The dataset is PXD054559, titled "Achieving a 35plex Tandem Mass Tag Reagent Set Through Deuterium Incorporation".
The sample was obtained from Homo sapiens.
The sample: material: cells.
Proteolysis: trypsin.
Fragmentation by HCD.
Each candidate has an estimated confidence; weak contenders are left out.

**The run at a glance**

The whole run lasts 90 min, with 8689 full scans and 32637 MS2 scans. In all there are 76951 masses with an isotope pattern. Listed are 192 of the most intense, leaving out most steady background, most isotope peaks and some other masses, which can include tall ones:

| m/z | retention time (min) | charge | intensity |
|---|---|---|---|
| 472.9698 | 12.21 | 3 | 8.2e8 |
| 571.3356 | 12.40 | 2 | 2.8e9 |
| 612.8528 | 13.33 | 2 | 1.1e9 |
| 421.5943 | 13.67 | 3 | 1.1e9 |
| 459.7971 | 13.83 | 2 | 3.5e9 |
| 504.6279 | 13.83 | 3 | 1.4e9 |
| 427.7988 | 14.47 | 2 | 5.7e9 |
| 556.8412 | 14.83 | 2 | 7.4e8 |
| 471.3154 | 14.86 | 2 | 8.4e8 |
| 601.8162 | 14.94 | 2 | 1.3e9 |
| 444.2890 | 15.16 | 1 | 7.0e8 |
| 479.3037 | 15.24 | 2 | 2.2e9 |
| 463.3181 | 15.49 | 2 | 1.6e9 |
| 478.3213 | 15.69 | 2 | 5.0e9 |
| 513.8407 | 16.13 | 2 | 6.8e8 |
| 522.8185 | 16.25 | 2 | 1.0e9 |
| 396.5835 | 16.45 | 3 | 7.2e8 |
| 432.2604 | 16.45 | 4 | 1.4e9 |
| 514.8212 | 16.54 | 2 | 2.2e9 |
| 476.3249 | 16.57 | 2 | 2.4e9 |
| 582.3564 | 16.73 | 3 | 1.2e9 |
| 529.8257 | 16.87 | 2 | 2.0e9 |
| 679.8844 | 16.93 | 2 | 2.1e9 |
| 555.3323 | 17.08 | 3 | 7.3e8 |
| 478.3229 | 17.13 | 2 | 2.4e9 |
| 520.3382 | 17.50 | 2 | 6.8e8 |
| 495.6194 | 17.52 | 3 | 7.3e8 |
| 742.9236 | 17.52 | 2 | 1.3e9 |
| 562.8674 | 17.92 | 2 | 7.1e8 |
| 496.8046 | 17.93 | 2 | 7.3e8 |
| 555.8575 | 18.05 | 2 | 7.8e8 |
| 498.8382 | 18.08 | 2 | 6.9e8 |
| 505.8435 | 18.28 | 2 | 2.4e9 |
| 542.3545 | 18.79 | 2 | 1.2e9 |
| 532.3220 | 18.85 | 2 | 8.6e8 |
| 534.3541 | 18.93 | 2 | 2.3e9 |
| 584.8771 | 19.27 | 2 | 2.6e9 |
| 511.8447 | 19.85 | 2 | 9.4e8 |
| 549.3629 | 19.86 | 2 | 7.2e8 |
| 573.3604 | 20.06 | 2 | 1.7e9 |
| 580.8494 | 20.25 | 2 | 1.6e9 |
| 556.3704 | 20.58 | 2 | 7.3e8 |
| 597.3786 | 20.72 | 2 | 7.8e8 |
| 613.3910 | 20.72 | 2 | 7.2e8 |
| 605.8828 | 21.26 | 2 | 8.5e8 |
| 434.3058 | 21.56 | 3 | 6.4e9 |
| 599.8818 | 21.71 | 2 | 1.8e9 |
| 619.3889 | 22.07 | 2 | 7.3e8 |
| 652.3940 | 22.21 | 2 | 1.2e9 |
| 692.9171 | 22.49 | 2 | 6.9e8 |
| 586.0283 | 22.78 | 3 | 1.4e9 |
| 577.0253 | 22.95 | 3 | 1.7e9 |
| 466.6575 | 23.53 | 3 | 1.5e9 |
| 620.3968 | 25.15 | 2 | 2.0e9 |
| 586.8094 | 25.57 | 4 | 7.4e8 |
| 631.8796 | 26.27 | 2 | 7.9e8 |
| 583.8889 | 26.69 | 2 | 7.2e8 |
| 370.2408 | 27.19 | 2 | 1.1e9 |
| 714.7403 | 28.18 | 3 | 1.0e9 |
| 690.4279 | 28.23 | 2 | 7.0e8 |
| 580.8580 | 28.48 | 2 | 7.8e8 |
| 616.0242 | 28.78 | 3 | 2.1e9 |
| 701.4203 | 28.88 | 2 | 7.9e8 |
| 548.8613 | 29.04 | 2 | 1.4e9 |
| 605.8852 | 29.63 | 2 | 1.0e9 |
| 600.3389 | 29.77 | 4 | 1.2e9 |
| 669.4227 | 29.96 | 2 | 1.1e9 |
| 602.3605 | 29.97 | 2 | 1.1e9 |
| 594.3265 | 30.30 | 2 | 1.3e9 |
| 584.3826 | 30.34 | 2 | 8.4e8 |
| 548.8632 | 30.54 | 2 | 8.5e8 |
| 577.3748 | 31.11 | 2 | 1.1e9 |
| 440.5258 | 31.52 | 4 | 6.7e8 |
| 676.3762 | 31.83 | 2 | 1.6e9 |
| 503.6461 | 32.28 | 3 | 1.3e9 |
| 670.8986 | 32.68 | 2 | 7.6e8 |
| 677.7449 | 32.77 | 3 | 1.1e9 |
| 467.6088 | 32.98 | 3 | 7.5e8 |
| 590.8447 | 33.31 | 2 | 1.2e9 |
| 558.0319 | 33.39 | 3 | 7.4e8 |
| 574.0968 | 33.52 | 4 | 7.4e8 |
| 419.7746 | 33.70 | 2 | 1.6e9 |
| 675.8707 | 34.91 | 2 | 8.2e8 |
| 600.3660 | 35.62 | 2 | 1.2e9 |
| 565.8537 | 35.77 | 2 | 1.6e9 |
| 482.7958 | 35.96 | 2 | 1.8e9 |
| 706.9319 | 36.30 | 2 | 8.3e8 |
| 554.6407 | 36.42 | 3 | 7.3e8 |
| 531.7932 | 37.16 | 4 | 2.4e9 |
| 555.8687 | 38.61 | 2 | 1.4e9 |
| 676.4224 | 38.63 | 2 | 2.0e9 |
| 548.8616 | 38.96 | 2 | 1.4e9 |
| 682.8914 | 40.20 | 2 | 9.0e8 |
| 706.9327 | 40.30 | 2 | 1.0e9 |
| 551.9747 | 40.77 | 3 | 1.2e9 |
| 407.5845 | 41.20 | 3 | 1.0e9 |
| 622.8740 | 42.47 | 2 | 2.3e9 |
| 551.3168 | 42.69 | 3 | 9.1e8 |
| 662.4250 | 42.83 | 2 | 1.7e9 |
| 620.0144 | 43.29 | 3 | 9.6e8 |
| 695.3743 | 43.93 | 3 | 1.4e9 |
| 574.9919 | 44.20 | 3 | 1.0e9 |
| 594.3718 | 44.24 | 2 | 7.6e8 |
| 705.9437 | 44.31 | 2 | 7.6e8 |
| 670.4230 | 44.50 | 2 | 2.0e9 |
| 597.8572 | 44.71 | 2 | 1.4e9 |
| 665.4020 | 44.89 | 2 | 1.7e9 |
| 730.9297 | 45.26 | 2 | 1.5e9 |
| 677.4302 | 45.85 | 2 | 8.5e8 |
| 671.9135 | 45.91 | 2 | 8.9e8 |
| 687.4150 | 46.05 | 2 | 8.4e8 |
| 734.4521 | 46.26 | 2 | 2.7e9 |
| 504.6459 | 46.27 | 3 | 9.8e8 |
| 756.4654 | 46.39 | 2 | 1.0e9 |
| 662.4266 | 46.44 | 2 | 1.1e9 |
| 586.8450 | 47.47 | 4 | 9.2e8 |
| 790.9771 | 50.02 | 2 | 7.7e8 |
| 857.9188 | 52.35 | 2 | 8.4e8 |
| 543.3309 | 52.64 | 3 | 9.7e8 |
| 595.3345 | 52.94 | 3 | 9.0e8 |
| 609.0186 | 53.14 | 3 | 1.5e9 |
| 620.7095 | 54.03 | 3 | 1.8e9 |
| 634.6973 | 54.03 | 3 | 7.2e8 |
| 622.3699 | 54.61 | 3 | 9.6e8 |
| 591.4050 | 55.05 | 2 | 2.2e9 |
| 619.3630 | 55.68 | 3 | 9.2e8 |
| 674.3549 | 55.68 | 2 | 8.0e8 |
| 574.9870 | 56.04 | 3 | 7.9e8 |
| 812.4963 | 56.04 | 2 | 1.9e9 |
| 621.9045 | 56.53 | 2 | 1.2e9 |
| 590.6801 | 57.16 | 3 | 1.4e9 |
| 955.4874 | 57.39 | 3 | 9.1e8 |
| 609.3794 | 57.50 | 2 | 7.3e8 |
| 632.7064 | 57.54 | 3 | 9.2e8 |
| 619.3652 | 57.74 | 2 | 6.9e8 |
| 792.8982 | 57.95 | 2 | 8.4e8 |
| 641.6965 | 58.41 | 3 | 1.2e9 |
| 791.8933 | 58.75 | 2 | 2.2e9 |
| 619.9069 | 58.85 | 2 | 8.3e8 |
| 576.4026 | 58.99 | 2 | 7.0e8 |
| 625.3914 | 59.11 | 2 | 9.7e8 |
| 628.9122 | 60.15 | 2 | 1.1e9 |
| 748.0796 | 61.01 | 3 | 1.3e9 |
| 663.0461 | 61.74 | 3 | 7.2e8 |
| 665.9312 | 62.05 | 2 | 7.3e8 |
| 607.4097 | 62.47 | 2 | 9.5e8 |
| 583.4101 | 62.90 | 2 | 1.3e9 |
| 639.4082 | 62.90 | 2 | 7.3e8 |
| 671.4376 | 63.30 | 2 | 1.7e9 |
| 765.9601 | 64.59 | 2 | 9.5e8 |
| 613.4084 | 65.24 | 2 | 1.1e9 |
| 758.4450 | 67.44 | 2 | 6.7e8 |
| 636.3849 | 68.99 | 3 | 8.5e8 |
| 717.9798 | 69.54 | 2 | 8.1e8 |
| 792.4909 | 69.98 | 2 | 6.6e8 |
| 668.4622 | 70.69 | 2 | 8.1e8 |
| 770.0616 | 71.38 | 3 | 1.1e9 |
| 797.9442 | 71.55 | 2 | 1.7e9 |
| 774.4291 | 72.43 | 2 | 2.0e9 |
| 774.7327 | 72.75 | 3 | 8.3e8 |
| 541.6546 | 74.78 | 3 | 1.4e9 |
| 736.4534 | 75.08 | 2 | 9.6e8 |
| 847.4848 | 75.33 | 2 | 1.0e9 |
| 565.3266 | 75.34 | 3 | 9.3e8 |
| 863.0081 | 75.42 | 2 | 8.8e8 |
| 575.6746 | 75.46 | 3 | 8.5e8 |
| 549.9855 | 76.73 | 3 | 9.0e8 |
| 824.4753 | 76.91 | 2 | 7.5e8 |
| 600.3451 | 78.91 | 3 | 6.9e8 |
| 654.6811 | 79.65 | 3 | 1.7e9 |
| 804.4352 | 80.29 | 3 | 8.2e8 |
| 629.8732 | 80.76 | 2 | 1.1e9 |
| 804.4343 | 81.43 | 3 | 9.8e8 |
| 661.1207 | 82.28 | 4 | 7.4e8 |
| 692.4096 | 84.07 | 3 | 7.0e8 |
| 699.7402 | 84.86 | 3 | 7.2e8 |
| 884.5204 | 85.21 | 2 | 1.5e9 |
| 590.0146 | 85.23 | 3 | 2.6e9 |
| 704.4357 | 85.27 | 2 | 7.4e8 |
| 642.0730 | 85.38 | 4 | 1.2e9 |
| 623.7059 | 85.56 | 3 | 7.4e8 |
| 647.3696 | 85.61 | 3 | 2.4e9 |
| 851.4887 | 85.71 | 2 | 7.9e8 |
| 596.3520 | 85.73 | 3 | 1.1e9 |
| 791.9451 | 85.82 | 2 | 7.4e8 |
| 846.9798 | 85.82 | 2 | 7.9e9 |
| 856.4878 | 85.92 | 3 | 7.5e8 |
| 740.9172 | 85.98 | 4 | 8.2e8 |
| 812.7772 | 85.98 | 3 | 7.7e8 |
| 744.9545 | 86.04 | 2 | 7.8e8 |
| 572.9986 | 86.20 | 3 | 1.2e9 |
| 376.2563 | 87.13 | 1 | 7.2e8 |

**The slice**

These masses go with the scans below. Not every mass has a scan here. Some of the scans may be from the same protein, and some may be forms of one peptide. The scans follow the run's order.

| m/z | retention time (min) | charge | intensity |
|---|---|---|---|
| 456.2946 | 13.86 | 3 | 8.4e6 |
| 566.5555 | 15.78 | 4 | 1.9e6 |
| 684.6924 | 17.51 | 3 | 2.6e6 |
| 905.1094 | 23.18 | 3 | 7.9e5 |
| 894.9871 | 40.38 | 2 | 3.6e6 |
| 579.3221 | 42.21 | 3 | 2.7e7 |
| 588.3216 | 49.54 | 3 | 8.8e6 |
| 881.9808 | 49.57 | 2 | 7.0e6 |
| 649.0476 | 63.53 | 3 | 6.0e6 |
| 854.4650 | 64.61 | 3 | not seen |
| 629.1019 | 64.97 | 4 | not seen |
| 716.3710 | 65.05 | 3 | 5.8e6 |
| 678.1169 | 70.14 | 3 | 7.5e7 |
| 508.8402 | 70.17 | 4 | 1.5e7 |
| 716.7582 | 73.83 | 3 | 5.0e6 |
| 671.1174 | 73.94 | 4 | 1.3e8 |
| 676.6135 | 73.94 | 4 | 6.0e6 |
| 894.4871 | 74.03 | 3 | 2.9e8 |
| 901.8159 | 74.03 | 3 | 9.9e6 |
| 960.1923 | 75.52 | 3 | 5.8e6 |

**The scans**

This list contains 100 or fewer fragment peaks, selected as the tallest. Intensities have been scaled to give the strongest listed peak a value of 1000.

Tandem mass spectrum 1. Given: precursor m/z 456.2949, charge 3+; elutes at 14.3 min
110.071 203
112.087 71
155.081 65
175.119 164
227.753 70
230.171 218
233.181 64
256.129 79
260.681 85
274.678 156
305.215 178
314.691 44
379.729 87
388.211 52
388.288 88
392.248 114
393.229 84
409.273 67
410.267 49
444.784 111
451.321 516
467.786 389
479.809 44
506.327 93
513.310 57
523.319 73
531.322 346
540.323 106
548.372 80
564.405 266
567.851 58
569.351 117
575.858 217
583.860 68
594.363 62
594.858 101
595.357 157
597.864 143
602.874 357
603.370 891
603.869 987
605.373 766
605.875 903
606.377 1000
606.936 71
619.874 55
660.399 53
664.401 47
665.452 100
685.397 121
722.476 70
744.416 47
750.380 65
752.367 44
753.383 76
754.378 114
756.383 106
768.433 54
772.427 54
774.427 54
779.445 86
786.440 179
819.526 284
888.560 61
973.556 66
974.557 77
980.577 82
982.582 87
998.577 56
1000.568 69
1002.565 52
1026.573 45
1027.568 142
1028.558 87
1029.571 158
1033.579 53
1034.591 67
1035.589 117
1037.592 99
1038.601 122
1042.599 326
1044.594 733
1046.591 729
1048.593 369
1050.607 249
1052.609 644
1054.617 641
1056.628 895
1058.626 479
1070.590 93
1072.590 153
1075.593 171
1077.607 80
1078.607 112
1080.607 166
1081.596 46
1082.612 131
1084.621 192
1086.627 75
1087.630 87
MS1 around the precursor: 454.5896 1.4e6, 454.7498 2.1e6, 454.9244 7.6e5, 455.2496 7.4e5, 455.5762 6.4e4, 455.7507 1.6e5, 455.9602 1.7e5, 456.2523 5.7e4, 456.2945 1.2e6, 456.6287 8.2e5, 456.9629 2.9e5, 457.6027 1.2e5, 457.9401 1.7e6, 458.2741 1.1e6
Interpretation: [TMTpro]-SRPGTLK[TMTpro] 0.90
From: tRNA (34-2'-O)-methyltransferase regulator WDR6 (WDR6, Q9NNW5)
Fragment matches: 451.321 y_1 | 564.405 y_2 | 665.452 y_3 | 722.476 y_4 | 819.526 y_5 | 410.267 y_5 2+ | 392.248 b_1 | 274.678 b_2 2+ | 479.809 y_6-NH3 2+ | 531.322 b_2-NH3 | 314.691 b_3-NH3 2+ | 685.397 b_4-NH3 | 786.440 b_5-NH3 | 393.229 b_5-H2O 2+ | 112.087 immonium R-NH3 | 305.215 intact tag

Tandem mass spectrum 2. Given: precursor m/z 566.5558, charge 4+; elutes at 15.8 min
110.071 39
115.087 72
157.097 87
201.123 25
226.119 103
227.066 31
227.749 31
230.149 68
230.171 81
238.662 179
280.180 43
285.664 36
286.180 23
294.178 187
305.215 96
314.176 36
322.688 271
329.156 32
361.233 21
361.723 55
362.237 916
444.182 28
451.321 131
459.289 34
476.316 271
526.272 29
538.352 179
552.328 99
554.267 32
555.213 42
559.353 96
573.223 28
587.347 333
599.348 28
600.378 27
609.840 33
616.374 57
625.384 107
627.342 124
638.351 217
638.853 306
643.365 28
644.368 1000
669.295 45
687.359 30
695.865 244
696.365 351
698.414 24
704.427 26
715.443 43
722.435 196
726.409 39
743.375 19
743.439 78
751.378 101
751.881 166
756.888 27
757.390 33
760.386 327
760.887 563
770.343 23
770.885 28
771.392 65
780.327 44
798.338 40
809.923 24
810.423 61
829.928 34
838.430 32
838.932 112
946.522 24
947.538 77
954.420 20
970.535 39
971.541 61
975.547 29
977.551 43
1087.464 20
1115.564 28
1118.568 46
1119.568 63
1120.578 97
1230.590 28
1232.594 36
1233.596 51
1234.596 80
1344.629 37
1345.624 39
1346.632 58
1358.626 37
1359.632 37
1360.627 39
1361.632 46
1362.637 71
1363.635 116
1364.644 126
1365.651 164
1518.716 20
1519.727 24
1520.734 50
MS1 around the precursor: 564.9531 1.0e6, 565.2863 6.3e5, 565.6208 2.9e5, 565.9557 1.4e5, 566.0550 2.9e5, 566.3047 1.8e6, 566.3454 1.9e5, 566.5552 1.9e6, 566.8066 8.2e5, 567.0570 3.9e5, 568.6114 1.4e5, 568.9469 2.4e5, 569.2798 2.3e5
Interpretation: [TMTpro]-GPQGVEDGDRPQPSSK[TMTpro] as its M+1 isotope 0.99
From: Corrinoid adenosyltransferase MMAB (MMAB, Q96EY8)
Fragment matches: 451.321 y_1 | 538.352 y_2 | 625.384 y_3 | 722.435 y_4 | 361.723 y_4 2+ | 947.538 y_6 | 552.328 y_7 2+ | 609.840 y_8 2+ | 638.351 y_9 2+ | 695.865 y_10 2+ | 760.386 y_11 2+ | 809.923 y_12 2+ | 838.430 y_13 2+ | 362.237 b_1 | 459.289 b_2 | 587.347 b_3 | 644.368 b_4 | 743.439 b_5 | 770.885 b_12 2+ | 704.427 y_4-H2O | 687.359 y_10-NH3 2+ | 751.378 y_11-H2O 2+ | 751.881 y_11-NH3 2+ | 829.928 y_13-NH3 2+ | 627.342 b_4-NH3 | 726.409 b_5-NH3 | 559.353 a_3 | 616.374 a_4 | 715.443 a_5 | 157.097 int GV | 226.119 int PQ | 329.156 int GDR | 444.182 int DGDR | 305.215 intact tag | 638.853 y_9 2+ isotope | 696.365 y_10 2+ isotope | 760.887 y_11 2+ isotope | 771.392 b_12 2+ isotope | 810.423 y_12 2+ isotope | 838.932 y_13 2+ isotope

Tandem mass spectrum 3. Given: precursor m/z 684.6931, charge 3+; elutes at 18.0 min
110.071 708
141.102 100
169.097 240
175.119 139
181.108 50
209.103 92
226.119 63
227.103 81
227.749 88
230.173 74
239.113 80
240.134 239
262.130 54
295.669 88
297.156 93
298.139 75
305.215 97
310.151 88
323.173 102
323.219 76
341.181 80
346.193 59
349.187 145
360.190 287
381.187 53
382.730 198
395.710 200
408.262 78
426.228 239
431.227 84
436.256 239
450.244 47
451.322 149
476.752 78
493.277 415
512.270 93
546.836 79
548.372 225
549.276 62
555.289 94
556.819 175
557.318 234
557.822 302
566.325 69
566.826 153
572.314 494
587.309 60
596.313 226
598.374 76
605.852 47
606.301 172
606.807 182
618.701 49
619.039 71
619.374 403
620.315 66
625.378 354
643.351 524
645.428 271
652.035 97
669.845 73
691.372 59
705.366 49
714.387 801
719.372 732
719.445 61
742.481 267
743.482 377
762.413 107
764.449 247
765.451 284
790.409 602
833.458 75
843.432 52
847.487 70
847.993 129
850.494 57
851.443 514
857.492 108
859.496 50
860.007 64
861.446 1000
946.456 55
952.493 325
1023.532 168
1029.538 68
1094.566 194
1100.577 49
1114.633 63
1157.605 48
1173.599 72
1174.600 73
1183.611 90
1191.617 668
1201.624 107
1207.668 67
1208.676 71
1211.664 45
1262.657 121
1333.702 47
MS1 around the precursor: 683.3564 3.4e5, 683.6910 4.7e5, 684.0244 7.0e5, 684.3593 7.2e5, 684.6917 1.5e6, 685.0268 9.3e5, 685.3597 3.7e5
Interpretation: [TMTpro]-MGPEAAPAATHAAPQATR 0.99
From: Lateral signaling target protein 2 homolog (ZFYVE28, Q9HCC9)
Fragment matches: 175.119 y_1 | 572.314 y_5 | 643.351 y_6 | 714.387 y_7 | 851.443 y_8 | 426.228 y_8 2+ | 952.493 y_9 | 476.752 y_9 2+ | 1023.532 y_10 | 512.270 y_10 2+ | 1094.566 y_11 | 1191.617 y_12 | 596.313 y_12 2+ | 1262.657 y_13 | 1333.702 y_14 | 436.256 b_1 | 493.277 b_2 | 719.372 b_4 | 790.409 b_5 | 861.446 b_6 | 1029.538 b_8 | 1100.577 b_9 | 1201.624 b_10 | 669.845 b_11 2+ | 705.366 b_12 2+ | 555.289 y_5-NH3 | 349.187 y_7-NH3 2+ | 1173.599 y_12-H2O | 1174.600 y_12-NH3 | 587.309 y_12-H2O 2+ | 843.432 b_6-H2O | 1183.611 b_10-H2O | 408.262 a_1 | 762.413 a_5 | 141.102 int AP-CO | 169.097 int AP | 181.108 int HA-CO | 209.103 int HA | 226.119 int PQ | 227.103 int PE | 239.113 int TH | 240.134 int AAP | 297.156 int APQ | 298.139 int PEA | 310.151 int ATH | 341.181 int PAAT | 381.187 int AATH | 549.276 int PAATHA | 110.071 immonium H | 305.215 intact tag

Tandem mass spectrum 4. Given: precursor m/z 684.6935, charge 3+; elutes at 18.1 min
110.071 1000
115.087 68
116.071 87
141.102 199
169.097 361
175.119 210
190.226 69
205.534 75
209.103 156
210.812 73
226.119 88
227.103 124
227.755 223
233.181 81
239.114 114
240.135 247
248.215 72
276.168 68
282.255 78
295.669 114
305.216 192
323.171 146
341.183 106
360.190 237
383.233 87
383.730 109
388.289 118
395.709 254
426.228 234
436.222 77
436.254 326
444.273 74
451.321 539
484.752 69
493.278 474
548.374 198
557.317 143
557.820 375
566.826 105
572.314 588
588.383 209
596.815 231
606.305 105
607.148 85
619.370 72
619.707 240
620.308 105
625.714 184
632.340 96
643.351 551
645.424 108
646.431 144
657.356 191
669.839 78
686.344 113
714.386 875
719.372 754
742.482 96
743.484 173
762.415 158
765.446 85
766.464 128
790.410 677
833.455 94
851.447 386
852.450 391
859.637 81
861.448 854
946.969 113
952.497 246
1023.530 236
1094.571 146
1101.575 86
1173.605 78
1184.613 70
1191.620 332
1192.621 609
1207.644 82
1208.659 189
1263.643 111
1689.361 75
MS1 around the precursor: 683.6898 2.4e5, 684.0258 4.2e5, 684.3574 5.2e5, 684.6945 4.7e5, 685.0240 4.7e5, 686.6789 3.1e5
Same precursor as scan 3 and at about the same time. The peaks in common include that scan's y_6, y_7, y_8, y_8 2+, y_9, y_10, y_11 and y_12.
Interpretation: [TMTpro]-MGPEAAPAATHAAPQATR 0.99
From: Lateral signaling target protein 2 homolog (ZFYVE28, Q9HCC9)
Fragment matches: 175.119 y_1 | 276.168 y_2 | 572.314 y_5 | 643.351 y_6 | 714.386 y_7 | 851.447 y_8 | 426.228 y_8 2+ | 952.497 y_9 | 1023.530 y_10 | 1094.571 y_11 | 1191.620 y_12 | 436.254 b_1 | 493.278 b_2 | 719.372 b_4 | 790.410 b_5 | 861.448 b_6 | 669.839 b_11 2+ | 1173.605 y_12-H2O | 762.415 a_5 | 833.455 a_6 | 141.102 int AP-CO | 169.097 int AP | 209.103 int HA | 226.119 int PQ | 227.103 int PE | 239.114 int TH | 240.135 int AAP | 341.183 int PAAT | 110.071 immonium H | 305.216 intact tag | 852.450 y_8 isotope

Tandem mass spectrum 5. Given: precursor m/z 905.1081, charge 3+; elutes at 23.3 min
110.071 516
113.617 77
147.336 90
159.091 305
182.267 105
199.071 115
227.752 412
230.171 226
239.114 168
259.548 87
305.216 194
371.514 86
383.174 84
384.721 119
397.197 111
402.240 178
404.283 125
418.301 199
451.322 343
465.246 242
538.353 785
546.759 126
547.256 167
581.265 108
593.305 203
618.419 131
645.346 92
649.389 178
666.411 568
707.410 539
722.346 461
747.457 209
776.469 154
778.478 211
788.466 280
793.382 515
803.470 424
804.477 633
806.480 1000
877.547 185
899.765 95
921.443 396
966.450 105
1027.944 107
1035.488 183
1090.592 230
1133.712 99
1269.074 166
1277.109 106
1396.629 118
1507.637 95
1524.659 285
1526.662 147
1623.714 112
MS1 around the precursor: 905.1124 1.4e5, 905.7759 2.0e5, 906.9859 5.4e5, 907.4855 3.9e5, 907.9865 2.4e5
Interpretation: [TMTpro]-C[Carbamidomethyl]QEAQNGSESEVWTHQSK[TMTpro] 0.99
From: Protein SGT1 homolog (SUGT1, Q9Y2Z0)
Fragment matches: 451.322 y_1 | 538.353 y_2 | 666.411 y_3 | 803.470 y_4 | 402.240 y_4 2+ | 1090.592 y_6 | 465.246 b_1 | 593.305 b_2 | 722.346 b_3 | 793.382 b_4 | 921.443 b_5 | 1035.488 b_6 | 1524.659 b_11 | 1623.714 b_12 | 649.389 y_3-NH3 | 1507.637 b_11-NH3 | 239.114 int TH | 110.071 immonium H | 159.091 immonium W | 305.216 intact tag

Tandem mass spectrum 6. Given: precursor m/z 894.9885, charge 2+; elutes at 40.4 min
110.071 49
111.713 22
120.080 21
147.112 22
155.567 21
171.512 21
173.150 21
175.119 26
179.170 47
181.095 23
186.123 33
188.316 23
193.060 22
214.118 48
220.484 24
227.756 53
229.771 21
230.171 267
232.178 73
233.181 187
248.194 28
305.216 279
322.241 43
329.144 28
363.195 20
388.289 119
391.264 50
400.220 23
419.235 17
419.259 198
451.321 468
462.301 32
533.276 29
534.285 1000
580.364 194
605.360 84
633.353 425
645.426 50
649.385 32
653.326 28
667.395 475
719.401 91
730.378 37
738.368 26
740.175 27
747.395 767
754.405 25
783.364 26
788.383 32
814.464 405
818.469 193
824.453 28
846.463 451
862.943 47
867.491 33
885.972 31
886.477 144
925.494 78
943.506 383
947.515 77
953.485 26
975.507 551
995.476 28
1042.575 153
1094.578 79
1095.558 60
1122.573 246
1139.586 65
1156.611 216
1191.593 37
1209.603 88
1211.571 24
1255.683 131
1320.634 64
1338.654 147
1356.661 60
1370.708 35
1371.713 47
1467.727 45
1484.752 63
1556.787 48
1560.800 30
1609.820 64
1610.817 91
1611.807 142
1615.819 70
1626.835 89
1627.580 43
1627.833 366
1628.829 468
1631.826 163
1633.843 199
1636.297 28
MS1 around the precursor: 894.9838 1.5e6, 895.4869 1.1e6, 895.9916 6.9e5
Interpretation: [TMTpro]-NDVNVEFSEK[TMTpro] 0.99
From: Protein SGT1 homolog (SUGT1, Q9Y2Z0)
Fragment matches: 451.321 y_1 | 580.364 y_2 | 667.395 y_3 | 814.464 y_4 | 943.506 y_5 | 1042.575 y_6 | 1156.611 y_7 | 1255.683 y_8 | 1370.708 y_9 | 419.259 b_1 | 534.285 b_2 | 633.353 b_3 | 747.395 b_4 | 846.463 b_5 | 975.507 b_6 | 1122.573 b_7 | 1209.603 b_8 | 1338.654 b_9 | 649.385 y_3-H2O | 925.494 y_5-H2O | 1139.586 y_7-NH3 | 1191.593 b_8-H2O | 1320.634 b_9-H2O | 391.264 a_1 | 605.360 a_3 | 719.401 a_4 | 818.469 a_5 | 947.515 a_6 | 1094.578 a_7 | 885.972 precursor-H2O 2+ | 886.477 precursor-NH3 2+ | 186.123 int VN-CO | 214.118 int VN | 329.144 int DVN | 120.080 immonium F | 305.216 intact tag | 1371.713 y_9 isotope

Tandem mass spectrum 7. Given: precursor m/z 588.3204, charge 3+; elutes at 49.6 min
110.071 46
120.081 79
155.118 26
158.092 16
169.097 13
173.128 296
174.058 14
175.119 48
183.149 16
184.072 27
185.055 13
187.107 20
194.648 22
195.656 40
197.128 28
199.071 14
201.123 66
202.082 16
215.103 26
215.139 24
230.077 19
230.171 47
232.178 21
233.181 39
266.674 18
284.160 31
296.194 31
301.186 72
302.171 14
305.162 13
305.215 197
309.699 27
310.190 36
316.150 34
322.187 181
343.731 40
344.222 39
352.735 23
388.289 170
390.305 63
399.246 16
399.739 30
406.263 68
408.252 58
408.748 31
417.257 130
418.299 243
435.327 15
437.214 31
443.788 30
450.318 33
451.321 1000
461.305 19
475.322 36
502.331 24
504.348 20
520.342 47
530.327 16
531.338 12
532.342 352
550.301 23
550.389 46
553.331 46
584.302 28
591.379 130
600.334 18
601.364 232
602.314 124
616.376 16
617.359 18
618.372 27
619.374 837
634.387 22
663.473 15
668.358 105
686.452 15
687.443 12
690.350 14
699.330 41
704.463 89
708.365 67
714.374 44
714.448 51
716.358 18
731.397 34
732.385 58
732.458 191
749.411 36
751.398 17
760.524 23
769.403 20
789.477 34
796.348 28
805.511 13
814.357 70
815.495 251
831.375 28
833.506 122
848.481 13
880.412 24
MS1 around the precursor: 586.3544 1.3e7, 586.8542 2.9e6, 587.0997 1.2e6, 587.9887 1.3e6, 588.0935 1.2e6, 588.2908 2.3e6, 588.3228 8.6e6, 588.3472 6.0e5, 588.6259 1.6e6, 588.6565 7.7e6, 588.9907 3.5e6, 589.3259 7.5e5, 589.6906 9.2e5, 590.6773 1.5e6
Interpretation: [TMTpro]-INSITVDNC[Trioxidation]K[TMTpro] 0.90
From: Adenylyl cyclase-associated protein 1 (CAP1, Q01518)
Fragment matches: 451.321 y_1 | 602.314 y_2 | 716.358 y_3 | 418.299 b_1 | 532.342 b_2 | 619.374 b_3 | 732.458 b_4 | 833.506 b_5 | 584.302 y_2-H2O | 699.330 y_3-NH3 | 814.357 y_4-NH3 | 601.364 b_3-H2O | 714.448 b_4-H2O | 815.495 b_5-H2O | 390.305 a_1 | 504.348 a_2 | 591.379 a_3 | 704.463 a_4 | 805.511 a_5 | 173.128 int SI-CO | 184.072 int NS-H2O | 187.107 int VD-CO | 197.128 int IT-H2O | 201.123 int SI | 202.082 int NS | 215.103 int VD | 215.139 int IT | 230.077 int DN | 284.160 int SIT-H2O | 302.171 int SIT | 316.150 int TVD | 305.215 intact tag

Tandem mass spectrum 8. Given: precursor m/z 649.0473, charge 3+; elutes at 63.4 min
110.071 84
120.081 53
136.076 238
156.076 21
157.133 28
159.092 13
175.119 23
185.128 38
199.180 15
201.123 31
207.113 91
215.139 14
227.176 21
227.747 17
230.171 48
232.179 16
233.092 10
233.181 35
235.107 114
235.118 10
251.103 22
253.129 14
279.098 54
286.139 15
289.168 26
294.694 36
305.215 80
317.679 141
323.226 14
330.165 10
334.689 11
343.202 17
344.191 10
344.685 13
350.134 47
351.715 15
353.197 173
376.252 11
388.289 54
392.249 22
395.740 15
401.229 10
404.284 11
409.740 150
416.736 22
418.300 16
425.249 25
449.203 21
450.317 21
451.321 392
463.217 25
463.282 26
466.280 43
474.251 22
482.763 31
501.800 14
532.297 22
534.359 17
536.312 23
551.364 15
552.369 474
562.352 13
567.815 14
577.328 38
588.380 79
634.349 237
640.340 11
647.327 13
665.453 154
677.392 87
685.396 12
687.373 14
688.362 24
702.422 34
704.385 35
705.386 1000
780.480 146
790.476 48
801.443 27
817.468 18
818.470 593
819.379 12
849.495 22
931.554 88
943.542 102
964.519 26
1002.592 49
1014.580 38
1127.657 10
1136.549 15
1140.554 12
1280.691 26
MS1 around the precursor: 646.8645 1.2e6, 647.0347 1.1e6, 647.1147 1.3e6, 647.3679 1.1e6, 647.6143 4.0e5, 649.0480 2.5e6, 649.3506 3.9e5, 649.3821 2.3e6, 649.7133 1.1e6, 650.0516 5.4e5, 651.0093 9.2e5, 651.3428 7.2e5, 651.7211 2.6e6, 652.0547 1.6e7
Interpretation: [TMTpro]-SANGAILAYDITK[TMTpro] 0.99
From: Ras-related protein Rab-43 (RAB43, Q86YS6)
Fragment matches: 451.321 y_1 | 552.369 y_2 | 665.453 y_3 | 780.480 y_4 | 943.542 y_5 | 1014.580 y_6 | 1127.657 y_7 | 392.249 b_1 | 463.282 b_2 | 577.328 b_3 | 634.349 b_4 | 705.386 b_5 | 818.470 b_6 | 931.554 b_7 | 1002.592 b_8 | 1280.691 b_10 | 534.359 y_2-H2O | 687.373 b_5-H2O | 688.362 b_5-NH3 | 801.443 b_6-NH3 | 677.392 a_5 | 790.476 a_6 | 157.133 int AI-CO | 185.128 int AI | 199.180 int IL-CO | 207.113 int AY-CO | 215.139 int IT | 227.176 int IL | 235.107 int AY | 251.103 int YD-CO | 279.098 int YD | 330.165 int DIT | 350.134 int AYD | 463.217 int LAYD | 136.076 immonium Y | 305.215 intact tag

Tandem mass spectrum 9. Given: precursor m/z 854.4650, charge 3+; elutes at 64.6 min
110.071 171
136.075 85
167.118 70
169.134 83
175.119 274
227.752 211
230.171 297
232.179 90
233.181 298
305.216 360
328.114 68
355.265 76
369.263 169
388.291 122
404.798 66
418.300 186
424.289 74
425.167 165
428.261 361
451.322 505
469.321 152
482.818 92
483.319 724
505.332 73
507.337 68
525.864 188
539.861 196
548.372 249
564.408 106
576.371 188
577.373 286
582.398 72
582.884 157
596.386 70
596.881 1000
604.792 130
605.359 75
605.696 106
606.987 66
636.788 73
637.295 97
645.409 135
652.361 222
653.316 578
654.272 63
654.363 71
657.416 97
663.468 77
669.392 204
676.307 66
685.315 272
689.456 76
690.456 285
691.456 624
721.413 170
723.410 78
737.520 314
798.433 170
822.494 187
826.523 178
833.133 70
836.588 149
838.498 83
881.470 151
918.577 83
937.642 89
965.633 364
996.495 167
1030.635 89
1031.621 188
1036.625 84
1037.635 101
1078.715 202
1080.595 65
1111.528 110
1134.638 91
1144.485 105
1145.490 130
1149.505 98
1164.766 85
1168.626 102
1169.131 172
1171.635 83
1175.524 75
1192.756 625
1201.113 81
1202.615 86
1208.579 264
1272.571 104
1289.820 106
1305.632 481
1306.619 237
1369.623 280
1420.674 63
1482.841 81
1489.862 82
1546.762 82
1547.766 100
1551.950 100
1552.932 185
Interpretation: [TMTpro]-K[TMTpro]VEINPPDDM[Oxidation]EW[Dioxidation]K[TMTpro] 0.90
From: Protein SGT1 homolog (SUGT1, Q9Y2Z0)
Fragment matches: 451.322 y_1 | 669.392 y_2 | 798.433 y_3 | 1175.524 y_6 | 1272.571 y_7 | 636.788 y_7 2+ | 1369.623 y_8 | 685.315 y_8 2+ | 737.520 b_1 | 369.263 b_1 2+ | 836.588 b_2 | 965.633 b_3 | 483.319 b_3 2+ | 1078.715 b_4 | 539.861 b_4 2+ | 1192.756 b_5 | 596.881 b_5 2+ | 1289.820 b_6 | 645.409 b_6 2+ | 652.361 y_2-NH3 | 881.470 y_4-CH4SO | 996.495 y_5-CH4SO | 1111.528 y_6-CH4SO | 1208.579 y_7-CH4SO | 604.792 y_7-CH4SO 2+ | 1305.632 y_8-CH4SO | 653.316 y_8-CH4SO 2+ | 676.307 y_8-H2O 2+ | 937.642 a_3 | 1164.766 a_5 | 833.133 precursor-CH4SO 3+ | 328.114 int PDD | 425.167 int PPDD | 305.216 intact tag | 637.295 y_7 2+ isotope

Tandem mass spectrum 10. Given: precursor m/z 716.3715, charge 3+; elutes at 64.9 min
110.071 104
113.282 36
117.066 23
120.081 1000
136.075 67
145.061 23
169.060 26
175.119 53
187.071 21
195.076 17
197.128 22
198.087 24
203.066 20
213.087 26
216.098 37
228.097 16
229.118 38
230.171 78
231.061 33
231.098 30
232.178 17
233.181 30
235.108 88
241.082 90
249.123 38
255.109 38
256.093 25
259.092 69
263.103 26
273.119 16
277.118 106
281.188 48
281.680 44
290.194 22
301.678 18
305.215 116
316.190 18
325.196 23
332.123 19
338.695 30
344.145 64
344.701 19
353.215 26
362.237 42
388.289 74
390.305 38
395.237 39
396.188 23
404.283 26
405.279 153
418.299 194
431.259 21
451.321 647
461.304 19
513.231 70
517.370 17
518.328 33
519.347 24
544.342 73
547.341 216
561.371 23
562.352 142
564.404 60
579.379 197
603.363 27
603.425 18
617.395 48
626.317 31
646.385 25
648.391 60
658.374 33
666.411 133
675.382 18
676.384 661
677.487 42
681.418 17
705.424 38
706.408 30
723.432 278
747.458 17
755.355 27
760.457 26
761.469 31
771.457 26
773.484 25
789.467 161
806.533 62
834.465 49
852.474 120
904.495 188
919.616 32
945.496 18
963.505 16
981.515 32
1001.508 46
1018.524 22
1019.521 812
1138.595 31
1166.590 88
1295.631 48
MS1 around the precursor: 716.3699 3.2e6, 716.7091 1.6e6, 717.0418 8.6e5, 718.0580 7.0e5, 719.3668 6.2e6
Interpretation: [TMTpro]-LEELDDFEEGSQK[TMTpro] 0.99
From: VPS35 endosomal protein-sorting factor-like (VPS35L, Q7Z3J2)
Fragment matches: 451.321 y_1 | 579.379 y_2 | 290.194 y_2 2+ | 666.411 y_3 | 723.432 y_4 | 852.474 y_5 | 981.515 y_6 | 418.299 b_1 | 547.341 b_2 | 676.384 b_3 | 789.467 b_4 | 904.495 b_5 | 1019.521 b_6 | 1166.590 b_7 | 1295.631 b_8 | 561.371 y_2-H2O | 562.352 y_2-NH3 | 281.680 y_2-NH3 2+ | 325.196 y_3-NH3 2+ | 705.424 y_4-H2O | 706.408 y_4-NH3 | 353.215 y_4-H2O 2+ | 834.465 y_5-H2O | 963.505 y_6-H2O | 658.374 b_3-H2O | 771.457 b_4-H2O | 1001.508 b_6-H2O | 390.305 a_1 | 519.347 a_2 | 648.391 a_3 | 761.469 a_4 | 1138.595 a_7 | 117.066 int GS-CO | 145.061 int GS | 169.060 int EG-H2O | 187.071 int EG | 198.087 int SQ-H2O | 203.066 int DD-CO | 216.098 int SQ | 229.118 int LD | 231.061 int DD | 231.098 int EE-CO | 235.108 int DF-CO | 241.082 int EE-H2O | 249.123 int FE-CO | 255.109 int GSQ-H2O | 259.092 int EE | 263.103 int DF | 273.119 int GSQ | 277.118 int FE | 344.145 int LDD | 120.081 immonium F | 305.215 intact tag

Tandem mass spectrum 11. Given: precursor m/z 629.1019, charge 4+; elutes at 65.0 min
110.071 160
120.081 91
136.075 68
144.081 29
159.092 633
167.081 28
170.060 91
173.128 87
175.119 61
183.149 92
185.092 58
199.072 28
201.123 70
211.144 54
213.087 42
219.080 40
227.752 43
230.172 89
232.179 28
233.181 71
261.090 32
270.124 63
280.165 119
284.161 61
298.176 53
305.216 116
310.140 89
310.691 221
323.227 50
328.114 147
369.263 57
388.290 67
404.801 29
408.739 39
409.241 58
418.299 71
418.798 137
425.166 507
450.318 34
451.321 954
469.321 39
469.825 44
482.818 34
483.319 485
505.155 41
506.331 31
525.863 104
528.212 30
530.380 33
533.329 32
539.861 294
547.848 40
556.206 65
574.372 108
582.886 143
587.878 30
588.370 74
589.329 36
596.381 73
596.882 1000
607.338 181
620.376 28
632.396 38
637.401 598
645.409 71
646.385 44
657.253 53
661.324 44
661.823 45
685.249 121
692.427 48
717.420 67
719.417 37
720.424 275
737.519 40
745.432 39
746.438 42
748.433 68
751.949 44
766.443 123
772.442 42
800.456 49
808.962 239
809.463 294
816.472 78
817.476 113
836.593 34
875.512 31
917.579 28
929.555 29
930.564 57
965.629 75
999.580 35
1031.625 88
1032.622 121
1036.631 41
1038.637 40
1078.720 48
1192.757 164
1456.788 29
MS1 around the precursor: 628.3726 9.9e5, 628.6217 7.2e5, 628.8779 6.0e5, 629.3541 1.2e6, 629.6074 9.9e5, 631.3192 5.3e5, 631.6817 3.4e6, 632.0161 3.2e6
Compared with scan 9, the neutral mass is about 47.99 Da lighter. The peaks in common include scan 9's b_3, b_3 2+, b_4, b_4 2+, b_5, b_5 2+, b_6 2+ and y_1. Moved by the same mass, divided by the ion's charge: scan 9's y_8 2+ to 661.324.
Interpretation: [TMTpro]-K[TMTpro]VEINPPDDMEWK[TMTpro] 0.99
From: Protein SGT1 homolog (SUGT1, Q9Y2Z0)
Fragment matches: 451.321 y_1 | 637.401 y_2 | 766.443 y_3 | 661.324 y_8 2+ | 737.519 b_1 | 369.263 b_1 2+ | 836.593 b_2 | 418.798 b_2 2+ | 965.629 b_3 | 483.319 b_3 2+ | 1078.720 b_4 | 539.861 b_4 2+ | 1192.757 b_5 | 596.882 b_5 2+ | 645.409 b_6 2+ | 808.962 b_9 2+ | 620.376 y_2-NH3 | 310.691 y_2-NH3 2+ | 748.433 y_3-H2O | 587.878 b_5-H2O 2+ | 588.370 b_5-NH3 2+ | 800.456 b_9-NH3 2+ | 185.092 int PD-CO | 213.087 int PD | 261.090 int ME | 310.140 int PPD | 328.114 int PDD | 425.166 int PPDD | 556.206 int PPDDM | 685.249 int PPDDME | 159.092 immonium W | 305.216 intact tag | 661.823 y_8 2+ isotope | 809.463 b_9 2+ isotope

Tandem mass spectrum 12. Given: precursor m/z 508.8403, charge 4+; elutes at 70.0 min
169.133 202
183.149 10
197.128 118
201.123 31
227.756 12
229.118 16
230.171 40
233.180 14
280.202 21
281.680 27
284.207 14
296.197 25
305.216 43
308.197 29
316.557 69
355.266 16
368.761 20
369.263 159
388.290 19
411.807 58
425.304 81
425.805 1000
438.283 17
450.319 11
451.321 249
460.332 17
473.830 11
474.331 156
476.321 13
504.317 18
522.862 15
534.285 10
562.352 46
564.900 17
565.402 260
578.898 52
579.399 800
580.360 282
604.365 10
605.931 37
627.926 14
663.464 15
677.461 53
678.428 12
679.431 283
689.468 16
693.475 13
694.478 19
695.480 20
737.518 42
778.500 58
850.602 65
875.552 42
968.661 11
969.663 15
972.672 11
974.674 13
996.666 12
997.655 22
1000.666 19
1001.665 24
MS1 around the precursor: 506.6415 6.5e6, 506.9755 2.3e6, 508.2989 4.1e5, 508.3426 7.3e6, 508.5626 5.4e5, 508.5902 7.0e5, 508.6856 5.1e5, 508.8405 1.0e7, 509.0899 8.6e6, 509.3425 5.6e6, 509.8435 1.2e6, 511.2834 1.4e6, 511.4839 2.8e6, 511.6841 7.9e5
Interpretation: [TMTpro]-K[TMTpro]LPPLPVVEK[TMTpro] 0.99
From: Double-stranded RNA-binding protein Staufen homolog 2 (STAU2, Q9NUL3)
Fragment matches: 451.321 y_1 | 580.360 y_2 | 679.431 y_3 | 778.500 y_4 | 875.552 y_5 | 438.283 y_5 2+ | 737.518 b_1 | 369.263 b_1 2+ | 850.602 b_2 | 425.805 b_2 2+ | 474.331 b_3 2+ | 522.862 b_4 2+ | 579.399 b_5 2+ | 627.926 b_6 2+ | 677.461 b_7 2+ | 562.352 y_2-H2O | 281.680 y_2-H2O 2+ | 169.133 int PV-CO | 197.128 int PV | 201.123 int VE-CO | 229.118 int VE | 296.197 int PVV | 308.197 int LPP | 504.317 int PPLPV | 305.216 intact tag

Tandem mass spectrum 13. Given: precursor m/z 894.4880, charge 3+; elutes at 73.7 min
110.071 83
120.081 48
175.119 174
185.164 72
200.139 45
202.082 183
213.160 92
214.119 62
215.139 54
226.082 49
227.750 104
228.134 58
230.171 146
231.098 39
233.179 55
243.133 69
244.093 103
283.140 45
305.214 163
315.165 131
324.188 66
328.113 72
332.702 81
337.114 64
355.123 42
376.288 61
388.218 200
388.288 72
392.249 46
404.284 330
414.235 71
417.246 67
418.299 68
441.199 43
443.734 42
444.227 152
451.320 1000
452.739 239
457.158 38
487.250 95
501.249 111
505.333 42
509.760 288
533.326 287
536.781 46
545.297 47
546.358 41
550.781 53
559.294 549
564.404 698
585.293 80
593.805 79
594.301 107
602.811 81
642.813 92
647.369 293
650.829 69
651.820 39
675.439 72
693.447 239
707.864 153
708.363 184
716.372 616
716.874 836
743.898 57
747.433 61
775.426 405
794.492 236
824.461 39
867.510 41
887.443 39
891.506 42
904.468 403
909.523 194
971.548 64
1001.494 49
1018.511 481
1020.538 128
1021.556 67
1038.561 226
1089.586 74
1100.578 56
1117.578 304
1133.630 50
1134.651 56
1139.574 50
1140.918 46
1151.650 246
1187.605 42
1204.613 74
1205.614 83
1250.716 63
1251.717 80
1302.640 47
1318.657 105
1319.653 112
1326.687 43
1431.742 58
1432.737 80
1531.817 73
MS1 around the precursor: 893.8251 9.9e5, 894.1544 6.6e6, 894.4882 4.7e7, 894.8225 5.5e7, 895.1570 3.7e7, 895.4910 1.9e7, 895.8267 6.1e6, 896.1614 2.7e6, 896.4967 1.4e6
Interpretation: [TMTpro]-VENQENVSNLVIEDTELK[TMTpro] 0.99
From: Adenylyl cyclase-associated protein 1 (CAP1, Q01518)
Fragment matches: 451.320 y_1 | 564.404 y_2 | 693.447 y_3 | 794.492 y_4 | 909.523 y_5 | 1038.561 y_6 | 1151.650 y_7 | 1250.716 y_8 | 404.284 b_1 | 533.326 b_2 | 647.369 b_3 | 775.426 b_4 | 904.468 b_5 | 1018.511 b_6 | 1117.578 b_7 | 1204.613 b_8 | 1318.657 b_9 | 1431.742 b_10 | 675.439 y_3-H2O | 891.506 y_5-H2O | 1133.630 y_7-H2O | 887.443 b_5-NH3 | 1001.494 b_6-NH3 | 376.288 a_1 | 505.333 a_2 | 747.433 a_4 | 1089.586 a_7 | 185.164 int LV-CO | 200.139 int NL-CO | 202.082 int SN | 213.160 int LV | 214.119 int NV | 215.139 int IE-CO | 226.082 int EN-H2O | 228.134 int NL | 231.098 int TE | 243.133 int IE | 244.093 int EN | 315.165 int SNL | 414.235 int VSNL | 305.214 intact tag | 1205.614 b_8 isotope | 1251.717 y_8 isotope | 1319.653 b_9 isotope | 1432.737 b_10 isotope

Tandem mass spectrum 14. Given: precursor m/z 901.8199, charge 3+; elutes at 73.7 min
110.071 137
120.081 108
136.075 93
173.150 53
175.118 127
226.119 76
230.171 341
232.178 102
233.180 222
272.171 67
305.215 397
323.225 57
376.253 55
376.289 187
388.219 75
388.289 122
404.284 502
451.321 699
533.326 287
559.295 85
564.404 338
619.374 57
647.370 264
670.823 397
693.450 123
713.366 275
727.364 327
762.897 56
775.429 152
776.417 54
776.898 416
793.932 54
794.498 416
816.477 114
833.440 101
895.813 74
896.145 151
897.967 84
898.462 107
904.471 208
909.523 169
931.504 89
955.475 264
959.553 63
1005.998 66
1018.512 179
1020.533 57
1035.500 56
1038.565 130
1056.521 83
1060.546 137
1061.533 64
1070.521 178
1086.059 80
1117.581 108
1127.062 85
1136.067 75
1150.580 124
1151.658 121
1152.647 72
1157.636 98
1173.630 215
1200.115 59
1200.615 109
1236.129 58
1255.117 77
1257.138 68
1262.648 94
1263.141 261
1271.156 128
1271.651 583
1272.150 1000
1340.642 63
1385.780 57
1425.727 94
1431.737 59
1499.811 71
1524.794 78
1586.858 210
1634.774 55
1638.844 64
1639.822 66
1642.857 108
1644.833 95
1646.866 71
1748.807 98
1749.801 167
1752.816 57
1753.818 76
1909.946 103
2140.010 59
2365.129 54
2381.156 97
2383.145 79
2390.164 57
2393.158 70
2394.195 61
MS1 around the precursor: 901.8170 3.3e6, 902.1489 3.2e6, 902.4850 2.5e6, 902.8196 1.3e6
Compared with scan 13, the neutral mass is about 22.00 Da heavier. Recurring here: scan 13's b_6, b_7, b_10, y_1, y_2, y_3, y_4 and y_5. Shifted by that mass: that scan's y_6 to 1060.546, y_7 to 1173.630.
Interpretation: [TMTpro]-VENQENVSNLVIEDTELK[TMTpro] + a sodium ion in place of a proton (+21.982 Da) (site open) 0.90
From: Adenylyl cyclase-associated protein 1 (CAP1, Q01518)
Fragment matches: 451.321 y_1 | 564.404 y_2 | 693.450 y_3 | 794.498 y_4 | 909.523 y_5 | 1060.546 y_6 | 1173.630 y_7 | 1385.780 y_9 | 1586.858 y_11 | 793.932 y_11 2+ | 1086.059 y_16 2+ | 1150.580 y_17 2+ | 404.284 b_1 | 533.326 b_2 | 647.370 b_3 | 775.429 b_4 | 904.471 b_5 | 1018.512 b_6 | 1117.581 b_7 | 1431.737 b_10 | 1909.946 b_14 | 1020.533 y_15-NH3 2+ | 376.289 a_1 | 619.374 a_3 | 895.813 precursor-H2O 3+ | 896.145 precursor-NH3 3+ | 305.215 intact tag

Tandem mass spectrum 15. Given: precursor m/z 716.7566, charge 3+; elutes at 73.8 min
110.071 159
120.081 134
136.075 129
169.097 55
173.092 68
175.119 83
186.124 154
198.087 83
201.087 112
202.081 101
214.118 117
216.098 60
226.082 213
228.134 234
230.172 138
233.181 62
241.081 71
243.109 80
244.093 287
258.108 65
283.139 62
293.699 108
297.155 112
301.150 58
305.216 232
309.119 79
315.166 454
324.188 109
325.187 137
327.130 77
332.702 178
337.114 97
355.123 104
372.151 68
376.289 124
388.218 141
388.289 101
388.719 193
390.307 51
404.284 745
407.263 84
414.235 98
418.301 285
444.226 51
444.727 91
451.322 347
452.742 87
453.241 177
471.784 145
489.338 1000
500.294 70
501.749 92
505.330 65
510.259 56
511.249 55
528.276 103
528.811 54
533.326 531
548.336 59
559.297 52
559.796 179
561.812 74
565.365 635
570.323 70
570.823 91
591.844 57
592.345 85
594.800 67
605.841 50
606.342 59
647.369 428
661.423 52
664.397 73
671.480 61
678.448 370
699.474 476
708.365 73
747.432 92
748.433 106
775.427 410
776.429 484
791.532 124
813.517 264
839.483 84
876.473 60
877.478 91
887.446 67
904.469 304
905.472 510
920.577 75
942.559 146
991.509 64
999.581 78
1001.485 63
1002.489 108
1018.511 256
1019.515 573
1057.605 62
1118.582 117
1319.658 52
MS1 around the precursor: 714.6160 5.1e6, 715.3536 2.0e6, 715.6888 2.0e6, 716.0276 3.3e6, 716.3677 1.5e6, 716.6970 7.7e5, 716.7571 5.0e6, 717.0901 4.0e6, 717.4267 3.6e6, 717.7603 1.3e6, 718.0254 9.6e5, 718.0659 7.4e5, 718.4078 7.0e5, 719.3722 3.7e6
Interpretation: [TMTpro]-LAPLNEGGTAELLNK[TMTpro] 0.99
From: Leucine zipper transcription factor-like protein 1 (LZTFL1, Q9NQ48)
Fragment matches: 451.322 y_1 | 565.365 y_2 | 678.448 y_3 | 791.532 y_4 | 920.577 y_5 | 418.301 b_1 | 489.338 b_2 | 699.474 b_4 | 813.517 b_5 | 942.559 b_6 | 999.581 b_7 | 548.336 y_2-NH3 | 661.423 y_3-NH3 | 390.307 a_1 | 671.480 a_4 | 198.087 int GGT-H2O | 216.098 int GGT | 226.082 int EGG-H2O | 244.093 int EGG | 325.187 int PLN | 511.249 int PLNEG | 305.216 intact tag

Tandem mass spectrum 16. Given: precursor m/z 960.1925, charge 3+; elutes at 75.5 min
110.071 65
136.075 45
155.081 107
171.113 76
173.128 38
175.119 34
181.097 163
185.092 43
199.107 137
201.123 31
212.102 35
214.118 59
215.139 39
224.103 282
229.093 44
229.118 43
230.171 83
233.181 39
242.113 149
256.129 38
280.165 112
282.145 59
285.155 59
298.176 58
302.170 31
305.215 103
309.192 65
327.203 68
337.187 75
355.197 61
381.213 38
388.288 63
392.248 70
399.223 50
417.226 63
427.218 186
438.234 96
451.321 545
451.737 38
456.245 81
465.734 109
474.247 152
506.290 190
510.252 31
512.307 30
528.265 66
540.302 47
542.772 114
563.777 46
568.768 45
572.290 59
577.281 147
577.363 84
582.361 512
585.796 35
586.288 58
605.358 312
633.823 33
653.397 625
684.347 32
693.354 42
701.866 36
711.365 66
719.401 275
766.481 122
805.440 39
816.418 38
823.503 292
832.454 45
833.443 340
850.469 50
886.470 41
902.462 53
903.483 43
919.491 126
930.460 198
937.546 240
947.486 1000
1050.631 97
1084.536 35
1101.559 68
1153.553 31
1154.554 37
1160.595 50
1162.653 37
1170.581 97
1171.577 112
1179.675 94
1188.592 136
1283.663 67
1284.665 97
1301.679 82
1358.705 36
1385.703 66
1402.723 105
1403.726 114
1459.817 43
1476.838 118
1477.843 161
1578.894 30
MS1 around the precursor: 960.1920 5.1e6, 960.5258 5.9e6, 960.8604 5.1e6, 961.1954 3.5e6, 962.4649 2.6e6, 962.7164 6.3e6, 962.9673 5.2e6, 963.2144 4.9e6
Interpretation: [TMTpro]-SNVNNNPGSITPTVELNGLAMK[TMTpro] 0.99
From: Double-stranded RNA-binding protein Staufen homolog 2 (STAU2, Q9NUL3)
Fragment matches: 451.321 y_1 | 582.361 y_2 | 653.397 y_3 | 327.203 y_3 2+ | 766.481 y_4 | 823.503 y_5 | 937.546 y_6 | 1050.631 y_7 | 1179.675 y_8 | 1476.838 y_11 | 392.248 b_1 | 506.290 b_2 | 605.358 b_3 | 719.401 b_4 | 833.443 b_5 | 947.486 b_6 | 1101.559 b_8 | 1188.592 b_9 | 1301.679 b_10 | 1402.723 b_11 | 1162.653 y_8-NH3 | 1459.817 y_11-NH3 | 816.418 b_5-NH3 | 930.460 b_6-NH3 | 1084.536 b_8-NH3 | 1170.581 b_9-H2O | 1171.577 b_9-NH3 | 1283.663 b_10-H2O | 1385.703 b_11-NH3 | 577.363 a_3 | 919.491 a_6 | 1160.595 a_9 | 155.081 int PG | 171.113 int GL | 173.128 int SI-CO | 181.097 int TP-H2O | 199.107 int TP | 201.123 int SI | 212.102 int NP | 214.118 int NV | 215.139 int IT | 224.103 int PGS-H2O | 229.093 int NN | 229.118 int VE | 242.113 int PGS | 280.165 int PTV-H2O | 285.155 int LNG | 298.176 int PTV | 302.170 int SIT | 355.197 int PGSI | 399.223 int SITP | 427.218 int PTVE | 456.245 int VELN | 540.302 int PTVEL | 305.215 intact tag | 1284.665 b_10-H2O isotope | 1403.726 b_11 isotope | 1477.843 y_11 isotope

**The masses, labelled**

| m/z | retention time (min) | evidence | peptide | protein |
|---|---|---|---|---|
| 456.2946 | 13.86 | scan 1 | [TMTpro]-SRPGTLK[TMTpro] | WDR6 |
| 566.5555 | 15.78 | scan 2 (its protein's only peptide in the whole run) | [TMTpro]-GPQGVEDGDRPQPSSK[TMTpro] as its M+1 isotope | MMAB (rests on one peptide) |
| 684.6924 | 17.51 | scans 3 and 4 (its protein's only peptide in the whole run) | [TMTpro]-MGPEAAPAATHAAPQATR | ZFYVE28 (rests on one peptide) |
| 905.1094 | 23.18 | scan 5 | [TMTpro]-C[Carbamidomethyl]QEAQNGSESEVWTHQSK[TMTpro] | SUGT1 |
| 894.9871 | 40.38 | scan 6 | [TMTpro]-NDVNVEFSEK[TMTpro] | SUGT1 |
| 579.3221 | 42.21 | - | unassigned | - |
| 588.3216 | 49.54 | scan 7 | [TMTpro]-INSITVDNC[Trioxidation]K[TMTpro] | CAP1 |
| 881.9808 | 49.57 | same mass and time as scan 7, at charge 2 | [TMTpro]-INSITVDNC[Trioxidation]K[TMTpro] | CAP1 |
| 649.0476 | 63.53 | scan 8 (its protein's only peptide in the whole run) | [TMTpro]-SANGAILAYDITK[TMTpro] | RAB43 (rests on one peptide) |
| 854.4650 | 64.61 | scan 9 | [TMTpro]-K[TMTpro]VEINPPDDM[Oxidation]EW[Dioxidation]K[TMTpro] | SUGT1 |
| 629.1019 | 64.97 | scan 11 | [TMTpro]-K[TMTpro]VEINPPDDMEWK[TMTpro] | SUGT1 |
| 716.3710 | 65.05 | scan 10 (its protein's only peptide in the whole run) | [TMTpro]-LEELDDFEEGSQK[TMTpro] | VPS35L (rests on one peptide) |
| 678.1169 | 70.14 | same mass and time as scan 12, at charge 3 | [TMTpro]-K[TMTpro]LPPLPVVEK[TMTpro] | STAU2 |
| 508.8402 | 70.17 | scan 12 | [TMTpro]-K[TMTpro]LPPLPVVEK[TMTpro] | STAU2 |
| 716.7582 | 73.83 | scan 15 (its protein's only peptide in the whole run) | [TMTpro]-LAPLNEGGTAELLNK[TMTpro] | LZTFL1 (rests on one peptide) |
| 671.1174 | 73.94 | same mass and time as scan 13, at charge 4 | [TMTpro]-VENQENVSNLVIEDTELK[TMTpro] | CAP1 |
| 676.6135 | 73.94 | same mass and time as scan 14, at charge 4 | [TMTpro]-VENQENVSNLVIEDTELK[TMTpro] plus a sodium ion in place of a proton (+21.982 Da), site not determined | CAP1 |
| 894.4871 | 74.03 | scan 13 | [TMTpro]-VENQENVSNLVIEDTELK[TMTpro] | CAP1 |
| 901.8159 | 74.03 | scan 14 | [TMTpro]-VENQENVSNLVIEDTELK[TMTpro] with a sodium ion in place of a proton (+21.982 Da); the site is not settled | CAP1 |
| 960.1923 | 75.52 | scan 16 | [TMTpro]-SNVNNNPGSITPTVELNGLAMK[TMTpro] | STAU2 |

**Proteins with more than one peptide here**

- Scans 5, 6, 9 and 11: 3 peptides of Protein SGT1 homolog (SUGT1, Q9Y2Z0). These scans cover residues 154-171, 195-204 and 351-363 of its 365 residues.
- Scans 7, 13 and 14: 2 peptides of Adenylyl cyclase-associated protein 1 (CAP1, Q01518). These scans cover residues 331-348 and 367-376 of its 475 residues.
- Scans 12 and 16: 2 peptides of Double-stranded RNA-binding protein Staufen homolog 2 (STAU2, Q9NUL3). These scans cover residues 85-106 and 274-283 of its 570 residues.